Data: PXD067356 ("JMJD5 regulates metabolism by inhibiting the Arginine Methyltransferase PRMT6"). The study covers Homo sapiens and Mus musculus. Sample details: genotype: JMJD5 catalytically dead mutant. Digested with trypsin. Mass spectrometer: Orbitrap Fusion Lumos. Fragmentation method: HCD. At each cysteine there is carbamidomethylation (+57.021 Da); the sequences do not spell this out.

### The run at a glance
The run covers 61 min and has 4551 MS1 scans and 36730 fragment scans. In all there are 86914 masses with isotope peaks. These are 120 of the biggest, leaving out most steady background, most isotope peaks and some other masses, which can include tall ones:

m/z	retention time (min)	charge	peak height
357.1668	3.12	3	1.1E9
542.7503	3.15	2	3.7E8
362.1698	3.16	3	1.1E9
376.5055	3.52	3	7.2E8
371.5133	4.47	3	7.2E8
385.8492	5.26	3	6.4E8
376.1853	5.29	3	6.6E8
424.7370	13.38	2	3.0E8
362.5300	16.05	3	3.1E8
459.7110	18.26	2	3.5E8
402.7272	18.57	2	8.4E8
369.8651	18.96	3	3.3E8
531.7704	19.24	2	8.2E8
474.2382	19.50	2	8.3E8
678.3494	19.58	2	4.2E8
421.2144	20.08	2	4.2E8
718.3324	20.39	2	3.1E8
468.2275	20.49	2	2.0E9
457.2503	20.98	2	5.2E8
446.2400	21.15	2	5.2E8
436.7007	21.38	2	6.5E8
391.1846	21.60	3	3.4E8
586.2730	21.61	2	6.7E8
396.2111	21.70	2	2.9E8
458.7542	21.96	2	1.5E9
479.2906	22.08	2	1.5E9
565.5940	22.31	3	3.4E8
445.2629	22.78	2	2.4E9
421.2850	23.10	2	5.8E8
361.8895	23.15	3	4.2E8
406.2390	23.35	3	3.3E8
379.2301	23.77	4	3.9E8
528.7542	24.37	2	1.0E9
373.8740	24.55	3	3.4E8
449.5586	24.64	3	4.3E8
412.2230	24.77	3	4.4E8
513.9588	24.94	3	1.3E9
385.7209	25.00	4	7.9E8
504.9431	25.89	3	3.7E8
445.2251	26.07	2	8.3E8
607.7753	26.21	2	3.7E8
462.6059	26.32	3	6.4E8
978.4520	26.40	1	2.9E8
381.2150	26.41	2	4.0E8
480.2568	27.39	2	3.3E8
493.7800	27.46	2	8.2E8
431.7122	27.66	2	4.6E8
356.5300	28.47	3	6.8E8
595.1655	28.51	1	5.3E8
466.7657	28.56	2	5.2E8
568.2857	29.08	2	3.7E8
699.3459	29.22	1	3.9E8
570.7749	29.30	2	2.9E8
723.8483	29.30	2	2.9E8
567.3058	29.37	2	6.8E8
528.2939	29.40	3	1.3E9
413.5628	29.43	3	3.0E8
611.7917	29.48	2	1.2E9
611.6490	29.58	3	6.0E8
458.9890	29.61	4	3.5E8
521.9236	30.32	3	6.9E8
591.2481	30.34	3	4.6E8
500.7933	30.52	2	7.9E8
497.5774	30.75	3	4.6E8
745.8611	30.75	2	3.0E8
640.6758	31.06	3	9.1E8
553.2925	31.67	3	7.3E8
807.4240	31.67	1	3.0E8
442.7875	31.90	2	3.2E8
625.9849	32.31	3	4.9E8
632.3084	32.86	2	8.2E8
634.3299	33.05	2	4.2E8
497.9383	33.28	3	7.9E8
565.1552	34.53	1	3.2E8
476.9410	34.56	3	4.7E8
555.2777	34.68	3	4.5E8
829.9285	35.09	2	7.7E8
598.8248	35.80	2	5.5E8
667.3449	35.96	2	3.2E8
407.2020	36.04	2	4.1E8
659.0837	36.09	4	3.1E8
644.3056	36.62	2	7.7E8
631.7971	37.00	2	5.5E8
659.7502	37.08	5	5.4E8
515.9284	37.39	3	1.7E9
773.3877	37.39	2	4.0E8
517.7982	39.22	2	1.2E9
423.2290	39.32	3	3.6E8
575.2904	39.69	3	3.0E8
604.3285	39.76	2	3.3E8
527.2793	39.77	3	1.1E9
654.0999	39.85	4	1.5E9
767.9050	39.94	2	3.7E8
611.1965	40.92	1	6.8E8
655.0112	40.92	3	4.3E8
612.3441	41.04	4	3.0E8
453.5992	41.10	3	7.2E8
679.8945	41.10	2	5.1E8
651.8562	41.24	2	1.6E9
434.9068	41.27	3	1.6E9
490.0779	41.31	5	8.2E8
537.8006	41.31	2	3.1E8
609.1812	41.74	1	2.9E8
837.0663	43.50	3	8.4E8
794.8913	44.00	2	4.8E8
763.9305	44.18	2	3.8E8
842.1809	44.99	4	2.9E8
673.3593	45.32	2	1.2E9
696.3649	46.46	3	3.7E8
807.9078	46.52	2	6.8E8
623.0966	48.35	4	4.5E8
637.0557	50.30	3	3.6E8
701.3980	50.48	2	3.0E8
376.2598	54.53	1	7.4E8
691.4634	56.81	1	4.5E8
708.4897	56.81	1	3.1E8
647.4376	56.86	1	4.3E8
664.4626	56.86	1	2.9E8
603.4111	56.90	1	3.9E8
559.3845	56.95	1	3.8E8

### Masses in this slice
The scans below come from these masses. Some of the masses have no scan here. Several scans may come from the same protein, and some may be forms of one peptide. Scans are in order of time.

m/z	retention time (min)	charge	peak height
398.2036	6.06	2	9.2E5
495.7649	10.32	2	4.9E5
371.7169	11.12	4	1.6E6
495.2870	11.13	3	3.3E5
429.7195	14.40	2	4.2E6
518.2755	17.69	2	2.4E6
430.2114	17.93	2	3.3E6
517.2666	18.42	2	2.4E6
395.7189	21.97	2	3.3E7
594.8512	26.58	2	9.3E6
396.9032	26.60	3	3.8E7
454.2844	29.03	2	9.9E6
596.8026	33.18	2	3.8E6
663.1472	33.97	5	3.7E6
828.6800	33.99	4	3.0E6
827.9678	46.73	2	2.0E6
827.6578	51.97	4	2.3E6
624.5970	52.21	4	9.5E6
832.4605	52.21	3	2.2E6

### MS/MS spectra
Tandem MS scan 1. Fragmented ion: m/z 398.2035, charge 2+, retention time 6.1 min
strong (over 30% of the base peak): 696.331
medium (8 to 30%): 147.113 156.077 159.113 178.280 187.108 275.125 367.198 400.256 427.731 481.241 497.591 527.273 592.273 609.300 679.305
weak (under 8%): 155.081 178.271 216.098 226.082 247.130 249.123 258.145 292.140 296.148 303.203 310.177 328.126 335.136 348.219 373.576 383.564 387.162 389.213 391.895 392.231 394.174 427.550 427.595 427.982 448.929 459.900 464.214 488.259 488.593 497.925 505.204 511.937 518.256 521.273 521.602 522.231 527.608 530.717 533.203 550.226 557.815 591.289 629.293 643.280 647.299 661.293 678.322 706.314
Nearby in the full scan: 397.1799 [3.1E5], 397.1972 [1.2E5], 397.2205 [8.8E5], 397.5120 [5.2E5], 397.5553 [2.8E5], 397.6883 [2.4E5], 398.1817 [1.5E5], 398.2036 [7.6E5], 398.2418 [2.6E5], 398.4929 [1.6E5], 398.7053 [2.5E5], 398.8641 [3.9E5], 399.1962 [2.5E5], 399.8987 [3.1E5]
Peptide matches:
  VSQNGYK, 99%
Matched peaks: 696.331 -> y6, 481.241 -> y4, 159.113 -> a2, 592.273 -> y5-17, 367.198 -> y3, 147.113 -> y1, 609.300 -> y5, 679.305 -> y6-17, 187.108 -> b2, 678.322 -> y6-18, 387.162 -> int(SQNG), 310.177 -> y2, 464.214 -> y4-17, 216.098 -> int(SQ), 335.136 -> int(NGY)

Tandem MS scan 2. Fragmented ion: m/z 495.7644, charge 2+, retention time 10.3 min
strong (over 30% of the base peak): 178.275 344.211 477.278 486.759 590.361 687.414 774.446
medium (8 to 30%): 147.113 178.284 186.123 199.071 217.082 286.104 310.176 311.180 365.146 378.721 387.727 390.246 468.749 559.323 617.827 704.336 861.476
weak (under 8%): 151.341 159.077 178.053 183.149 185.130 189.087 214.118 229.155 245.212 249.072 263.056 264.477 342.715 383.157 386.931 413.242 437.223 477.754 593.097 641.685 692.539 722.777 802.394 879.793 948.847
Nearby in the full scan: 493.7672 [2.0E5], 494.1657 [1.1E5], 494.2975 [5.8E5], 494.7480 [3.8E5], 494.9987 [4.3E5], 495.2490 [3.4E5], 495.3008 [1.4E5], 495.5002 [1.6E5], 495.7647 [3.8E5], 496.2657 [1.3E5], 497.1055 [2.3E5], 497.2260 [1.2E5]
Peptide matches:
  ESSPLSSRK, 99%
Matched peaks: 687.414 -> y6, 477.278 -> y4, 486.759 -> prec-18^2, 344.211 -> y6^2, 774.446 -> y7, 590.361 -> y5, 387.727 -> y7^2, 390.246 -> y3, 199.071 -> b2-18, 286.104 -> b3-18, 147.113 -> y1, 861.476 -> y8, 378.721 -> y7-18^2, 217.082 -> b2, 383.157 -> b4-18, 189.087 -> a2

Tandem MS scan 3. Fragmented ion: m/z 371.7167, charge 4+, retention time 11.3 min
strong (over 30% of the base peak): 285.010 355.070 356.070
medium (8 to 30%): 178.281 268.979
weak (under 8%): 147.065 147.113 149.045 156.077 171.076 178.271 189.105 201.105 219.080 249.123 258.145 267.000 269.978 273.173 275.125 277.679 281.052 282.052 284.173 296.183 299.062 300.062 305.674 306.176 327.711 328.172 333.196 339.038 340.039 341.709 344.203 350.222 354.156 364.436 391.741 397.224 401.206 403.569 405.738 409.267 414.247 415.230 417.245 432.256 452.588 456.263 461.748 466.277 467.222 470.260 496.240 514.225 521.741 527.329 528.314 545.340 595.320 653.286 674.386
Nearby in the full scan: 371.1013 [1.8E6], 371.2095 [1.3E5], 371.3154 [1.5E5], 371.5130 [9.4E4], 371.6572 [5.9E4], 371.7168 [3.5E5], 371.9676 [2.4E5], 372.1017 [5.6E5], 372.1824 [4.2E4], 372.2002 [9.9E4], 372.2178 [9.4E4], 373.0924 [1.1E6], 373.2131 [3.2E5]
Peptide matches:
  RRLQQQELREK, 90%
Matched peaks: 470.260 -> b7^2, 405.738 -> b6^2, 273.173 -> y4^2, 341.709 -> b5^2, 147.113 -> y1, 545.340 -> y4, 415.230 -> y3-17, 432.256 -> y3, 528.314 -> y4-17, 333.196 -> b5-17^2, 397.224 -> b6-17^2, 414.247 -> y3-18, 674.386 -> y5, 403.569 -> b9^3, 277.679 -> b4^2, 409.267 -> b3-17, 527.329 -> y4-18, 258.145 -> y2-18, 296.183 -> b2-17, 461.748 -> b7-17^2

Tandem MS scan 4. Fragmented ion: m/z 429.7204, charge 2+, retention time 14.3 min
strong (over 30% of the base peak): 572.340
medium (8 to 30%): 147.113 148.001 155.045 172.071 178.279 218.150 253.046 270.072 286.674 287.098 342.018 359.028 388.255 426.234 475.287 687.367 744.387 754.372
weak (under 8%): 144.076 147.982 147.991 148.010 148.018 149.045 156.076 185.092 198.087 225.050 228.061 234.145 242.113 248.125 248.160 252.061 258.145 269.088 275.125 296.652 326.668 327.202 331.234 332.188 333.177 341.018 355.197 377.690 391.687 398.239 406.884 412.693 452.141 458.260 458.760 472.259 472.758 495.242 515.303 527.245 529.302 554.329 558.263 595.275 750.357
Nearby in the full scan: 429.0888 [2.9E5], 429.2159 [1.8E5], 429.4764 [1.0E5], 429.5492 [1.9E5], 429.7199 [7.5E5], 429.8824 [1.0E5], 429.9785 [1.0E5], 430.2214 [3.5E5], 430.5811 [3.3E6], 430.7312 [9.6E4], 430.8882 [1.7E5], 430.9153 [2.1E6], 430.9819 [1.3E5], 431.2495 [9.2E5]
Peptide matches:
  NGDPSGLAK, 99%
Matched peaks: 572.340 -> y6, 172.071 -> b2, 286.674 -> y6^2, 287.098 -> b3, 744.387 -> y8, 147.113 -> y1, 475.287 -> y5, 270.072 -> b3-17, 218.150 -> y2, 687.367 -> y7, 388.255 -> y4, 426.234 -> int(PSGLA), 155.045 -> b2-17, 355.197 -> int(PSGL), 144.076 -> a2, 554.329 -> y6-18, 269.088 -> b3-18, 258.145 -> int(SGL), 331.234 -> y3, 185.092 -> int(PS), 242.113 -> int(PSG), 458.260 -> y5-17

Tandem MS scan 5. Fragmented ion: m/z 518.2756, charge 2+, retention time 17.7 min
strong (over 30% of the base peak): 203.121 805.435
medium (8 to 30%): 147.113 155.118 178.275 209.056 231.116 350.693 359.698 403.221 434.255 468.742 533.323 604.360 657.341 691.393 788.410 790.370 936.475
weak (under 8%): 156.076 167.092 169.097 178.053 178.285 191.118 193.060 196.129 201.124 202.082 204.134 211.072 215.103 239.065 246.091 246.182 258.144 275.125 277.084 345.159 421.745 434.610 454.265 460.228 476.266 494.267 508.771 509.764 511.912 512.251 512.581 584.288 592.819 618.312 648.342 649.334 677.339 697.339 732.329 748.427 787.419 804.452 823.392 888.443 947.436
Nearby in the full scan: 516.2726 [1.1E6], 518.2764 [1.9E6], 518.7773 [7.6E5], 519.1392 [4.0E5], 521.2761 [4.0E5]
Peptide matches:
  VMNSAVMRK, 99%
Matched peaks: 805.435 -> y7, 203.121 -> a2, 691.393 -> y6, 147.113 -> y1, 604.360 -> y5, 468.742 -> y8^2, 936.475 -> y8, 788.410 -> y7-17, 533.323 -> y4, 231.116 -> b2, 403.221 -> y7^2, 434.255 -> y3, 345.159 -> b3, 202.082 -> int(NS), 460.228 -> y8-17^2, 246.091 -> int(MN), 787.419 -> y7-18, 509.764 -> prec-17^2, 584.288 -> b6-18, 258.144 -> int(SAV)

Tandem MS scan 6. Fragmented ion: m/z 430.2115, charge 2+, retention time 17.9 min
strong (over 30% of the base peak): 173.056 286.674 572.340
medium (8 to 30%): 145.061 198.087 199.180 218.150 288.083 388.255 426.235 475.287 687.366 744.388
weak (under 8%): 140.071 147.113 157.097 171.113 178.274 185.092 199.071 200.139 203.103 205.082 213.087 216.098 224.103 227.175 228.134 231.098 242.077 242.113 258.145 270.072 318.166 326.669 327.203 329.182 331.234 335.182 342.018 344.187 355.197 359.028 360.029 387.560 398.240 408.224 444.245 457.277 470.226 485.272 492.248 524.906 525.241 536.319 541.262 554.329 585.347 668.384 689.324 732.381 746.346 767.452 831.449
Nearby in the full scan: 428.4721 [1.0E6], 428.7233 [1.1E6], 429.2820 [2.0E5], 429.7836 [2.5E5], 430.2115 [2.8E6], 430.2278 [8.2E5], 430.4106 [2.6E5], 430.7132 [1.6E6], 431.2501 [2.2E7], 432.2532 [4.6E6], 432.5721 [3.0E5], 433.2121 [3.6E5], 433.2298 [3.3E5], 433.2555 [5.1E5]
Compared with scan 4, this peptide measures about 0.98 Da heavier. The peaks in common include scan 4's y2, y3, y4, y5, y6, y6^2, y7 and y8. Shifted by that mass: scan 4's b2 to 173.056, b3 to 288.083.
Peptide matches:
  N(deam)GDPSGLAK, 99%
Matched peaks: 572.340 -> y6, 286.674 -> y6^2, 173.056 -> b2, 288.083 -> b3, 475.287 -> y5, 145.061 -> a2, 744.388 -> y8, 687.366 -> y7, 388.255 -> y4, 218.150 -> y2, 426.235 -> int(PSGLA), 355.197 -> int(PSGL), 147.113 -> y1, 554.329 -> y6-18, 270.072 -> b3-18, 185.092 -> int(PS), 242.113 -> int(PSG), 344.187 -> y7^2, 200.139 -> y2-18, 331.234 -> y3, 258.145 -> int(SGL), 224.103 -> int(PSG-18), 335.182 -> y7-18^2, 457.277 -> y5-18, 213.087 -> int(DP), 157.097 -> int(PS-28), 329.182 -> int(SGLA), 171.113 -> int(GL)

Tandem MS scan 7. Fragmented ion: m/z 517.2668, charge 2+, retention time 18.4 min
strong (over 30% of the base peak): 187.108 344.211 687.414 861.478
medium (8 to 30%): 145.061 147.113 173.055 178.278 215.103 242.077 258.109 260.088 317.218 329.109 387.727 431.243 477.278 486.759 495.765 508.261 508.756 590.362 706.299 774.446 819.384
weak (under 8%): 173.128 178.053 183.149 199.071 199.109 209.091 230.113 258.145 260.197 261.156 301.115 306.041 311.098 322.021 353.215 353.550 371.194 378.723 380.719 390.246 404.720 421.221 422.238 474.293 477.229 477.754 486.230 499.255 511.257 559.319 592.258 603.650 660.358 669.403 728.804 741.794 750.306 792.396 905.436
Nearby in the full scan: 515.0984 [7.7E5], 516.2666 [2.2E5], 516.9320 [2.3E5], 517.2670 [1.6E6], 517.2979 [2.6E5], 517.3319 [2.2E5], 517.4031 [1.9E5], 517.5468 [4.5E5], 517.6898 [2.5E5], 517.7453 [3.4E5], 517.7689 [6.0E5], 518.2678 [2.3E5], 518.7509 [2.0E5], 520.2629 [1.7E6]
Compared with scan 2, this peptide measures about 43.00 Da heavier. The peaks in common include scan 2's y3, y4, y5, y6, y6^2, y7, y7^2 and y8. Shifted by that mass: that scan's b2 to 260.088.
Peptide matches:
  (carb)-ESSPLSSRK, 90%
Matched peaks: 687.414 -> y6, 344.211 -> y6^2, 861.478 -> y8, 173.055 -> b1, 329.109 -> b3-18, 477.278 -> y4, 387.727 -> y7^2, 431.243 -> y8^2, 242.077 -> b2-18, 774.446 -> y7, 147.113 -> y1, 508.756 -> prec-17^2, 590.362 -> y5, 508.261 -> prec-18^2, 145.061 -> a1, 260.088 -> b2, 390.246 -> y3, 378.723 -> y7-18^2, 669.403 -> y6-18, 422.238 -> y8-18^2

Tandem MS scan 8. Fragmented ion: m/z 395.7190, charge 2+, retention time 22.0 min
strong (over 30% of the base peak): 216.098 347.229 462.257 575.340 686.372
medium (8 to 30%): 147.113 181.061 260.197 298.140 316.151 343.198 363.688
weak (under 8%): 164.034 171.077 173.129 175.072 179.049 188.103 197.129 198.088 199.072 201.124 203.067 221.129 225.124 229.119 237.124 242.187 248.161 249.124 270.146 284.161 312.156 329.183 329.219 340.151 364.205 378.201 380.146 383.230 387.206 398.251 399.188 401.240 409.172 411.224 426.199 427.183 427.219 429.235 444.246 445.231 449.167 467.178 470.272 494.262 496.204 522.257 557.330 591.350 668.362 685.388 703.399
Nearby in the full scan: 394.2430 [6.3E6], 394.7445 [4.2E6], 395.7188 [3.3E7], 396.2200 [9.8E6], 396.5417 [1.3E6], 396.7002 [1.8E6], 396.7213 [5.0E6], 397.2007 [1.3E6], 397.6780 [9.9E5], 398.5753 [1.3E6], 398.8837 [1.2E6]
Peptide matches:
  SQLDSLK, 99%
Matched peaks: 575.340 -> y5, 686.372 -> y6-17, 216.098 -> b2, 347.229 -> y3, 462.257 -> y4, 147.113 -> y1, 316.151 -> int(LDS), 343.198 -> y6-18^2, 260.197 -> y2, 298.140 -> int(LDS-18), 427.183 -> b4-17, 229.119 -> int(LD), 199.072 -> b2-17, 557.330 -> y5-18, 703.399 -> y6, 387.206 -> prec-17^2, 444.246 -> y4-18, 173.129 -> int(SL-28), 198.088 -> b2-18, 188.103 -> a2, 201.124 -> int(SL), 242.187 -> y2-18, 429.235 -> int(LDSL), 329.219 -> y3-18, 203.067 -> int(DS), 329.183 -> b3, 685.388 -> y6-18, 445.231 -> y4-17, 426.199 -> b4-18, 175.072 -> int(DS-28), 312.156 -> b3-17

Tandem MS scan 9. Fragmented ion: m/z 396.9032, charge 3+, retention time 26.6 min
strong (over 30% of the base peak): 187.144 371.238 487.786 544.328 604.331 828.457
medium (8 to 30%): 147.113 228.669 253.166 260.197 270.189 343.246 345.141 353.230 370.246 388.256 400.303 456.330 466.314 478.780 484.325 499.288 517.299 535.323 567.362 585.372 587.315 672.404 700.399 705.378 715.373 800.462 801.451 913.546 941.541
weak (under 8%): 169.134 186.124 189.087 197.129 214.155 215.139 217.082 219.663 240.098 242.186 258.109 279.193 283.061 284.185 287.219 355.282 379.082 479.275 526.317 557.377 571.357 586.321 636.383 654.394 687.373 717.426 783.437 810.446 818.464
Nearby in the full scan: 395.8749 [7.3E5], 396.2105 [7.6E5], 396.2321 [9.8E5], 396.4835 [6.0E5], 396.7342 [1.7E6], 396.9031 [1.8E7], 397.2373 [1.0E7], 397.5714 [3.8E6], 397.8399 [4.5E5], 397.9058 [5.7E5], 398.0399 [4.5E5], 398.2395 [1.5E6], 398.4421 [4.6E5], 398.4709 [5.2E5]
Peptide matches:
  TLRLTSEQLK, 99%
Matched peaks: 544.328 -> y9^2, 187.144 -> a2, 487.786 -> y8^2, 604.331 -> y5, 371.238 -> b3, 147.113 -> y1, 260.197 -> y2, 517.299 -> y4, 484.325 -> b4, 345.141 -> int(SEQ), 535.323 -> y9-18^2, 456.330 -> a4, 353.230 -> b3-18, 388.256 -> y3, 370.246 -> y3-18, 499.288 -> y4-18, 466.314 -> b4-18, 705.378 -> y6, 801.451 -> b7, 672.404 -> b6, 585.372 -> b5, 567.362 -> b5-18, 478.780 -> y8-18^2, 343.246 -> a3, 479.275 -> y8-17^2, 654.394 -> b6-18, 215.139 -> b2, 186.124 -> b3^2, 217.082 -> int(SE), 818.464 -> y7, 258.109 -> int(EQ), 197.129 -> b2-18, 687.373 -> y6-18, 240.098 -> int(EQ-18), 586.321 -> y5-18, 189.087 -> int(TS), 284.185 -> b5-18^2, 557.377 -> a5, 242.186 -> y2-18, 783.437 -> b7-18

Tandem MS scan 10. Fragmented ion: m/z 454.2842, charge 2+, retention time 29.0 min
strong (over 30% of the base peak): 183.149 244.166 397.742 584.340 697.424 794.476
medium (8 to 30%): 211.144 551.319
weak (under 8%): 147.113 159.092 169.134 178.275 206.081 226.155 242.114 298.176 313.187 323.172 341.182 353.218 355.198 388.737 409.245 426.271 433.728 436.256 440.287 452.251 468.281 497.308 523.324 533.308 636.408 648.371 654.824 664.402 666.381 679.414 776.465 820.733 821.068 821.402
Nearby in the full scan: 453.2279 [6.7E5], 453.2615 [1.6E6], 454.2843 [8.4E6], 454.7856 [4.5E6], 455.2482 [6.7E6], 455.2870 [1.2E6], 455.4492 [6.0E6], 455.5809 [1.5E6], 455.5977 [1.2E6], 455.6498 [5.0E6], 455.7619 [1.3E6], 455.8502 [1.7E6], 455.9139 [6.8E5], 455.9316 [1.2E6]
Peptide matches:
  IPLSGPVPK, 99%
Matched peaks: 397.742 -> y8^2, 584.340 -> y6, 697.424 -> y7, 794.476 -> y8, 244.166 -> y2, 183.149 -> a2, 211.144 -> b2, 551.319 -> int(PLSGPV), 388.737 -> y8-18^2, 497.308 -> y5, 226.155 -> y2-18, 664.402 -> b7, 341.182 -> int(SGPV), 147.113 -> y1, 298.176 -> int(PLS), 636.408 -> a7, 355.198 -> int(PLSG), 440.287 -> y4, 679.414 -> y7-18, 776.465 -> y8-18, 468.281 -> b5, 452.251 -> int(PLSGP), 242.114 -> int(SGP)

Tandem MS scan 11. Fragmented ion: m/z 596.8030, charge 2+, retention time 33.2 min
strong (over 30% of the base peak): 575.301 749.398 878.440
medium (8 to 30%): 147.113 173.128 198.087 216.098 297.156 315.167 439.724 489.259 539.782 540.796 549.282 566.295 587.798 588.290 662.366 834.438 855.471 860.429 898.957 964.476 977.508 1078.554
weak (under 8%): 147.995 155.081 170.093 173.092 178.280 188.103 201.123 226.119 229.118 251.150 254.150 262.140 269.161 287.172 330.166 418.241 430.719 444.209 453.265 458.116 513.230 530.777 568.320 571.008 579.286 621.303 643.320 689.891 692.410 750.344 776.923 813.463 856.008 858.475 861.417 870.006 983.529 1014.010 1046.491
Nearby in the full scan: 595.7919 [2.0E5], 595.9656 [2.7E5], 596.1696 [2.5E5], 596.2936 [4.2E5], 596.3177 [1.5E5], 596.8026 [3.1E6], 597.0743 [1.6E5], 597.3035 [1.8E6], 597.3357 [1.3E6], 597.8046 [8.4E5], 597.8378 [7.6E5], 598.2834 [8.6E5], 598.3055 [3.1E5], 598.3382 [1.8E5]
Peptide matches:
  (carb)-ATVESIMRDK, 90%
Matched peaks: 878.440 -> y7, 749.398 -> y6, 977.508 -> y8, 297.156 -> b3-18, 216.098 -> b2, 539.782 -> y9^2, 588.290 -> prec-17^2, 489.259 -> y8^2, 549.282 -> y4, 315.167 -> b3, 662.366 -> y5, 198.087 -> b2-18, 860.429 -> y7-18, 587.798 -> prec-18^2, 1078.554 -> y9, 439.724 -> y7^2, 173.128 -> int(TV-28), 147.113 -> y1, 201.123 -> int(TV), 418.241 -> y3, 444.209 -> b4, 229.118 -> int(VE), 262.140 -> y2, 1046.491 -> b9, 430.719 -> y7-18^2, 861.417 -> y7-17, 513.230 -> b5-18, 188.103 -> a2, 287.172 -> a3, 530.777 -> y9-18^2, 330.166 -> int(TVE)

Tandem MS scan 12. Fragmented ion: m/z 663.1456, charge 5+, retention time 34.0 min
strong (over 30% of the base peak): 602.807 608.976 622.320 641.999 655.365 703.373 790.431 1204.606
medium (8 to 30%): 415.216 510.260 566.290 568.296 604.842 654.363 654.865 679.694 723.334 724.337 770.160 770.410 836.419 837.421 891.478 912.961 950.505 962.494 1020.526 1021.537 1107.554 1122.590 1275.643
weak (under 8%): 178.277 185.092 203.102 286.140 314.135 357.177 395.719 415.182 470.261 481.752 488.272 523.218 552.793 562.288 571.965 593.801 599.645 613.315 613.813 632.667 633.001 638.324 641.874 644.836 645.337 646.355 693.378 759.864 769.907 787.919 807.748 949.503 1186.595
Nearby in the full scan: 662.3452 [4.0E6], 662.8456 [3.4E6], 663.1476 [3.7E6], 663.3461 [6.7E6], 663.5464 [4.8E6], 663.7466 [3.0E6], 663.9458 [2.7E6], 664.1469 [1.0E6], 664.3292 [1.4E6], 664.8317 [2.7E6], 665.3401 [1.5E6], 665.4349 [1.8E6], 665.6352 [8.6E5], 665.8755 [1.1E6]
Peptide matches:
  RGSVDRMRGLDPSTPAQVIAPSETPSSSSVVK, 90%
Matched peaks: 608.976 -> b17^3, 641.999 -> b18^3, 1204.606 -> y12, 622.320 -> b11^2, 790.431 -> y8, 703.373 -> b20^3, 602.807 -> y12^2, 679.694 -> b19^3, 566.290 -> b16^3, 510.260 -> b14^3, 1275.643 -> y13, 891.478 -> y9, 912.961 -> b17^2, 1107.554 -> y11, 1021.537 -> y10+i, 1020.526 -> y10, 415.216 -> b11^3, 962.494 -> b18^2, 395.719 -> y8^2, 638.324 -> y13^2, 1186.595 -> y12-18, 415.182 -> int(PSET), 593.801 -> y12-18^2, 807.748 -> b23^3, 613.813 -> b11-17^2, 185.092 -> int(PS), 286.140 -> int(GLD), 357.177 -> int(STPA), 613.315 -> b11-18^2, 314.135 -> int(PSE), 693.378 -> y7

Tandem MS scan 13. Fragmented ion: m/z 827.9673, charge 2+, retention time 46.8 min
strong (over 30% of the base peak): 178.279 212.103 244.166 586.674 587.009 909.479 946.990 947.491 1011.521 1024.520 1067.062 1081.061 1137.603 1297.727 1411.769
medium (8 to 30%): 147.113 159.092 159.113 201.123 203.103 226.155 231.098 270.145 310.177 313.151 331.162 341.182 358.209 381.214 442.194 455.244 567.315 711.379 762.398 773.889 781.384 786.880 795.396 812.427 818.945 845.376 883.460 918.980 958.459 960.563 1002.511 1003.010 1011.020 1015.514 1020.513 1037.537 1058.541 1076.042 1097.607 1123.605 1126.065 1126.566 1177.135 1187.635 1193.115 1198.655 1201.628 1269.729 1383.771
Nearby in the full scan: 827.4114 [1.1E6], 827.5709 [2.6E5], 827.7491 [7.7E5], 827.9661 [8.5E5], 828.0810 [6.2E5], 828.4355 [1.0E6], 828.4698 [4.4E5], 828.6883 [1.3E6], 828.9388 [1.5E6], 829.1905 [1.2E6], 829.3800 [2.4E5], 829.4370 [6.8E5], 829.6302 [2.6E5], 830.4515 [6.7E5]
Peptide matches:
  (pyro)-QVGVSLNRIFTVNPK, 90%
Matched peaks: 1411.769 -> b13, 244.166 -> y2, 1297.727 -> b12, 358.209 -> y3, 147.113 -> y1, 1269.729 -> a12, 1198.655 -> b11, 226.155 -> y2-18, 341.182 -> y3-17, 567.315 -> b6, 1097.607 -> b10, 1383.771 -> a13

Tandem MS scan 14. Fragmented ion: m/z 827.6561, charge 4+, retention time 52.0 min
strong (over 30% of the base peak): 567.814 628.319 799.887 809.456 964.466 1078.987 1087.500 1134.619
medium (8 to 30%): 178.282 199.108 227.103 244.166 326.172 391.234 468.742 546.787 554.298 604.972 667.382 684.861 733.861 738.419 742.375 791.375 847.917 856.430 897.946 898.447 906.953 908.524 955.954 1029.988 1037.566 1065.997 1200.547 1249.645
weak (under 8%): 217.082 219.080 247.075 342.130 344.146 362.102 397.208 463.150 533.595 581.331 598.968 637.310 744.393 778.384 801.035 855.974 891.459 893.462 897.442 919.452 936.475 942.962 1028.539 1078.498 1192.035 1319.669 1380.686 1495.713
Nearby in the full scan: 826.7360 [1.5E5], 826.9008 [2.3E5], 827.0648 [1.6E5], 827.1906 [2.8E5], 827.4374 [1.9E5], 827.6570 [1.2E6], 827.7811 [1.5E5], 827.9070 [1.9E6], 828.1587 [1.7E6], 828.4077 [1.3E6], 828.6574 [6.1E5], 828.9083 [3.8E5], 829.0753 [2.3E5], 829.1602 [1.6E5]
Peptide matches: unknown

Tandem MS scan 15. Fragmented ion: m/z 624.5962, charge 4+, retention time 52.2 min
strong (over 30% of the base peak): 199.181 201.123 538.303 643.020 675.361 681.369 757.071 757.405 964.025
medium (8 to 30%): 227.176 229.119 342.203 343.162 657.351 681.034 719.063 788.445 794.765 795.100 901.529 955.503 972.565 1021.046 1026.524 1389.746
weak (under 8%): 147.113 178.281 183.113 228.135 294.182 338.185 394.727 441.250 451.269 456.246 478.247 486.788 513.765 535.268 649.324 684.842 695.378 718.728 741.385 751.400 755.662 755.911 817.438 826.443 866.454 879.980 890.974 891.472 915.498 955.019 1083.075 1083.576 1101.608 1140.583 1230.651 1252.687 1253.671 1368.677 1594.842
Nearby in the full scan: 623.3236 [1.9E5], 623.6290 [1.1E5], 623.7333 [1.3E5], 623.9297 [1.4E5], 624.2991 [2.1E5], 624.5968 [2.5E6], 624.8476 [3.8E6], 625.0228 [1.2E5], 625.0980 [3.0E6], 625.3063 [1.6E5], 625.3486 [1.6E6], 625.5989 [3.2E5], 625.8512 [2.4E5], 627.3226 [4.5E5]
Peptide matches:
  LLDLNPASRITAEEALLHPFFK, 99%
Matched peaks: 964.025 -> y17^2, 199.181 -> a2, 538.303 -> y4, 757.405 -> y20^3+i, 201.123 -> int(LD-28), 643.020 -> y17^3, 675.361 -> y5, 681.369 -> y18^3+i, 757.071 -> y20^3, 342.203 -> b3, 227.176 -> b2, 229.119 -> int(LD), 1021.046 -> y18^2, 788.445 -> y6, 681.034 -> y18^3, 795.100 -> y21^3+i, 901.529 -> y7, 972.565 -> y8, 719.063 -> y19^3+i, 343.162 -> int(DLN), 955.503 -> y17-17^2, 794.765 -> y21^3, 294.182 -> y2, 915.498 -> y16^2, 1101.608 -> y9, 228.135 -> int(LN), 456.246 -> int(LDLN), 955.019 -> y17-18^2, 718.728 -> y19^3, 486.788 -> y8^2, 147.113 -> y1, 441.250 -> y3, 338.185 -> y5^2, 879.980 -> y15^2, 1594.842 -> b15, 1230.651 -> y10, 394.727 -> y6^2, 451.269 -> y7^2

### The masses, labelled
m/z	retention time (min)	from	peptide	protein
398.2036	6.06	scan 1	VSQNGYK	LPIN1
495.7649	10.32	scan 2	ESSPLSSRK	LPIN1
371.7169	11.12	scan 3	RRLQQQELREK	KIF2A
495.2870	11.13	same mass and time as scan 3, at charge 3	RRLQQQELREK	KIF2A
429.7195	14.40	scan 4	NGDPSGLAK	LPIN1
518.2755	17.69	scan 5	VMNSAVMRK	CDC7
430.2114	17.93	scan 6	N(deam)GDPSGLAK	LPIN1
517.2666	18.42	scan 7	(carb)-ESSPLSSRK	LPIN1
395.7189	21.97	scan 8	SQLDSLK	LPIN1
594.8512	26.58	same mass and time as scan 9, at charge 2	TLRLTSEQLK	LPIN1
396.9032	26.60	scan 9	TLRLTSEQLK	LPIN1
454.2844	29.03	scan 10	IPLSGPVPK	CDC7
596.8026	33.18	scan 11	(carb)-ATVESIMRDK	LPIN1
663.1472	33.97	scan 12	RGSVDRMRGLDPSTPAQVIAPSETPSSSSVVK	LPIN1
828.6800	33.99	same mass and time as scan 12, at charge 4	RGSVDRMRGLDPSTPAQVIAPSETPSSSSVVK	LPIN1
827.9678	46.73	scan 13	(pyro)-QVGVSLNRIFTVNPK	LPIN1
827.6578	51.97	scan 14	unlabelled	-
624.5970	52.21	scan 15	LLDLNPASRITAEEALLHPFFK	CDC7
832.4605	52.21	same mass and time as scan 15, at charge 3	LLDLNPASRITAEEALLHPFFK	CDC7

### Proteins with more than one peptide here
- Scans 1, 2, 4, 6, 7, 8, 9, 11, 12 and 13: 8 peptides of Phosphatidate phosphatase LPIN1 (LPIN1, Q14693). These scans cover residues 122-153, 162-168, 292-300, 417-425, 536-545, 627-636, 712-718 and 810-824 of its 890 residues.
- Scans 5, 10 and 15: 3 peptides of Cell division cycle 7-related protein kinase (CDC7, O00311). These scans cover residues 236-244, 332-340 and 549-570 of its 574 residues.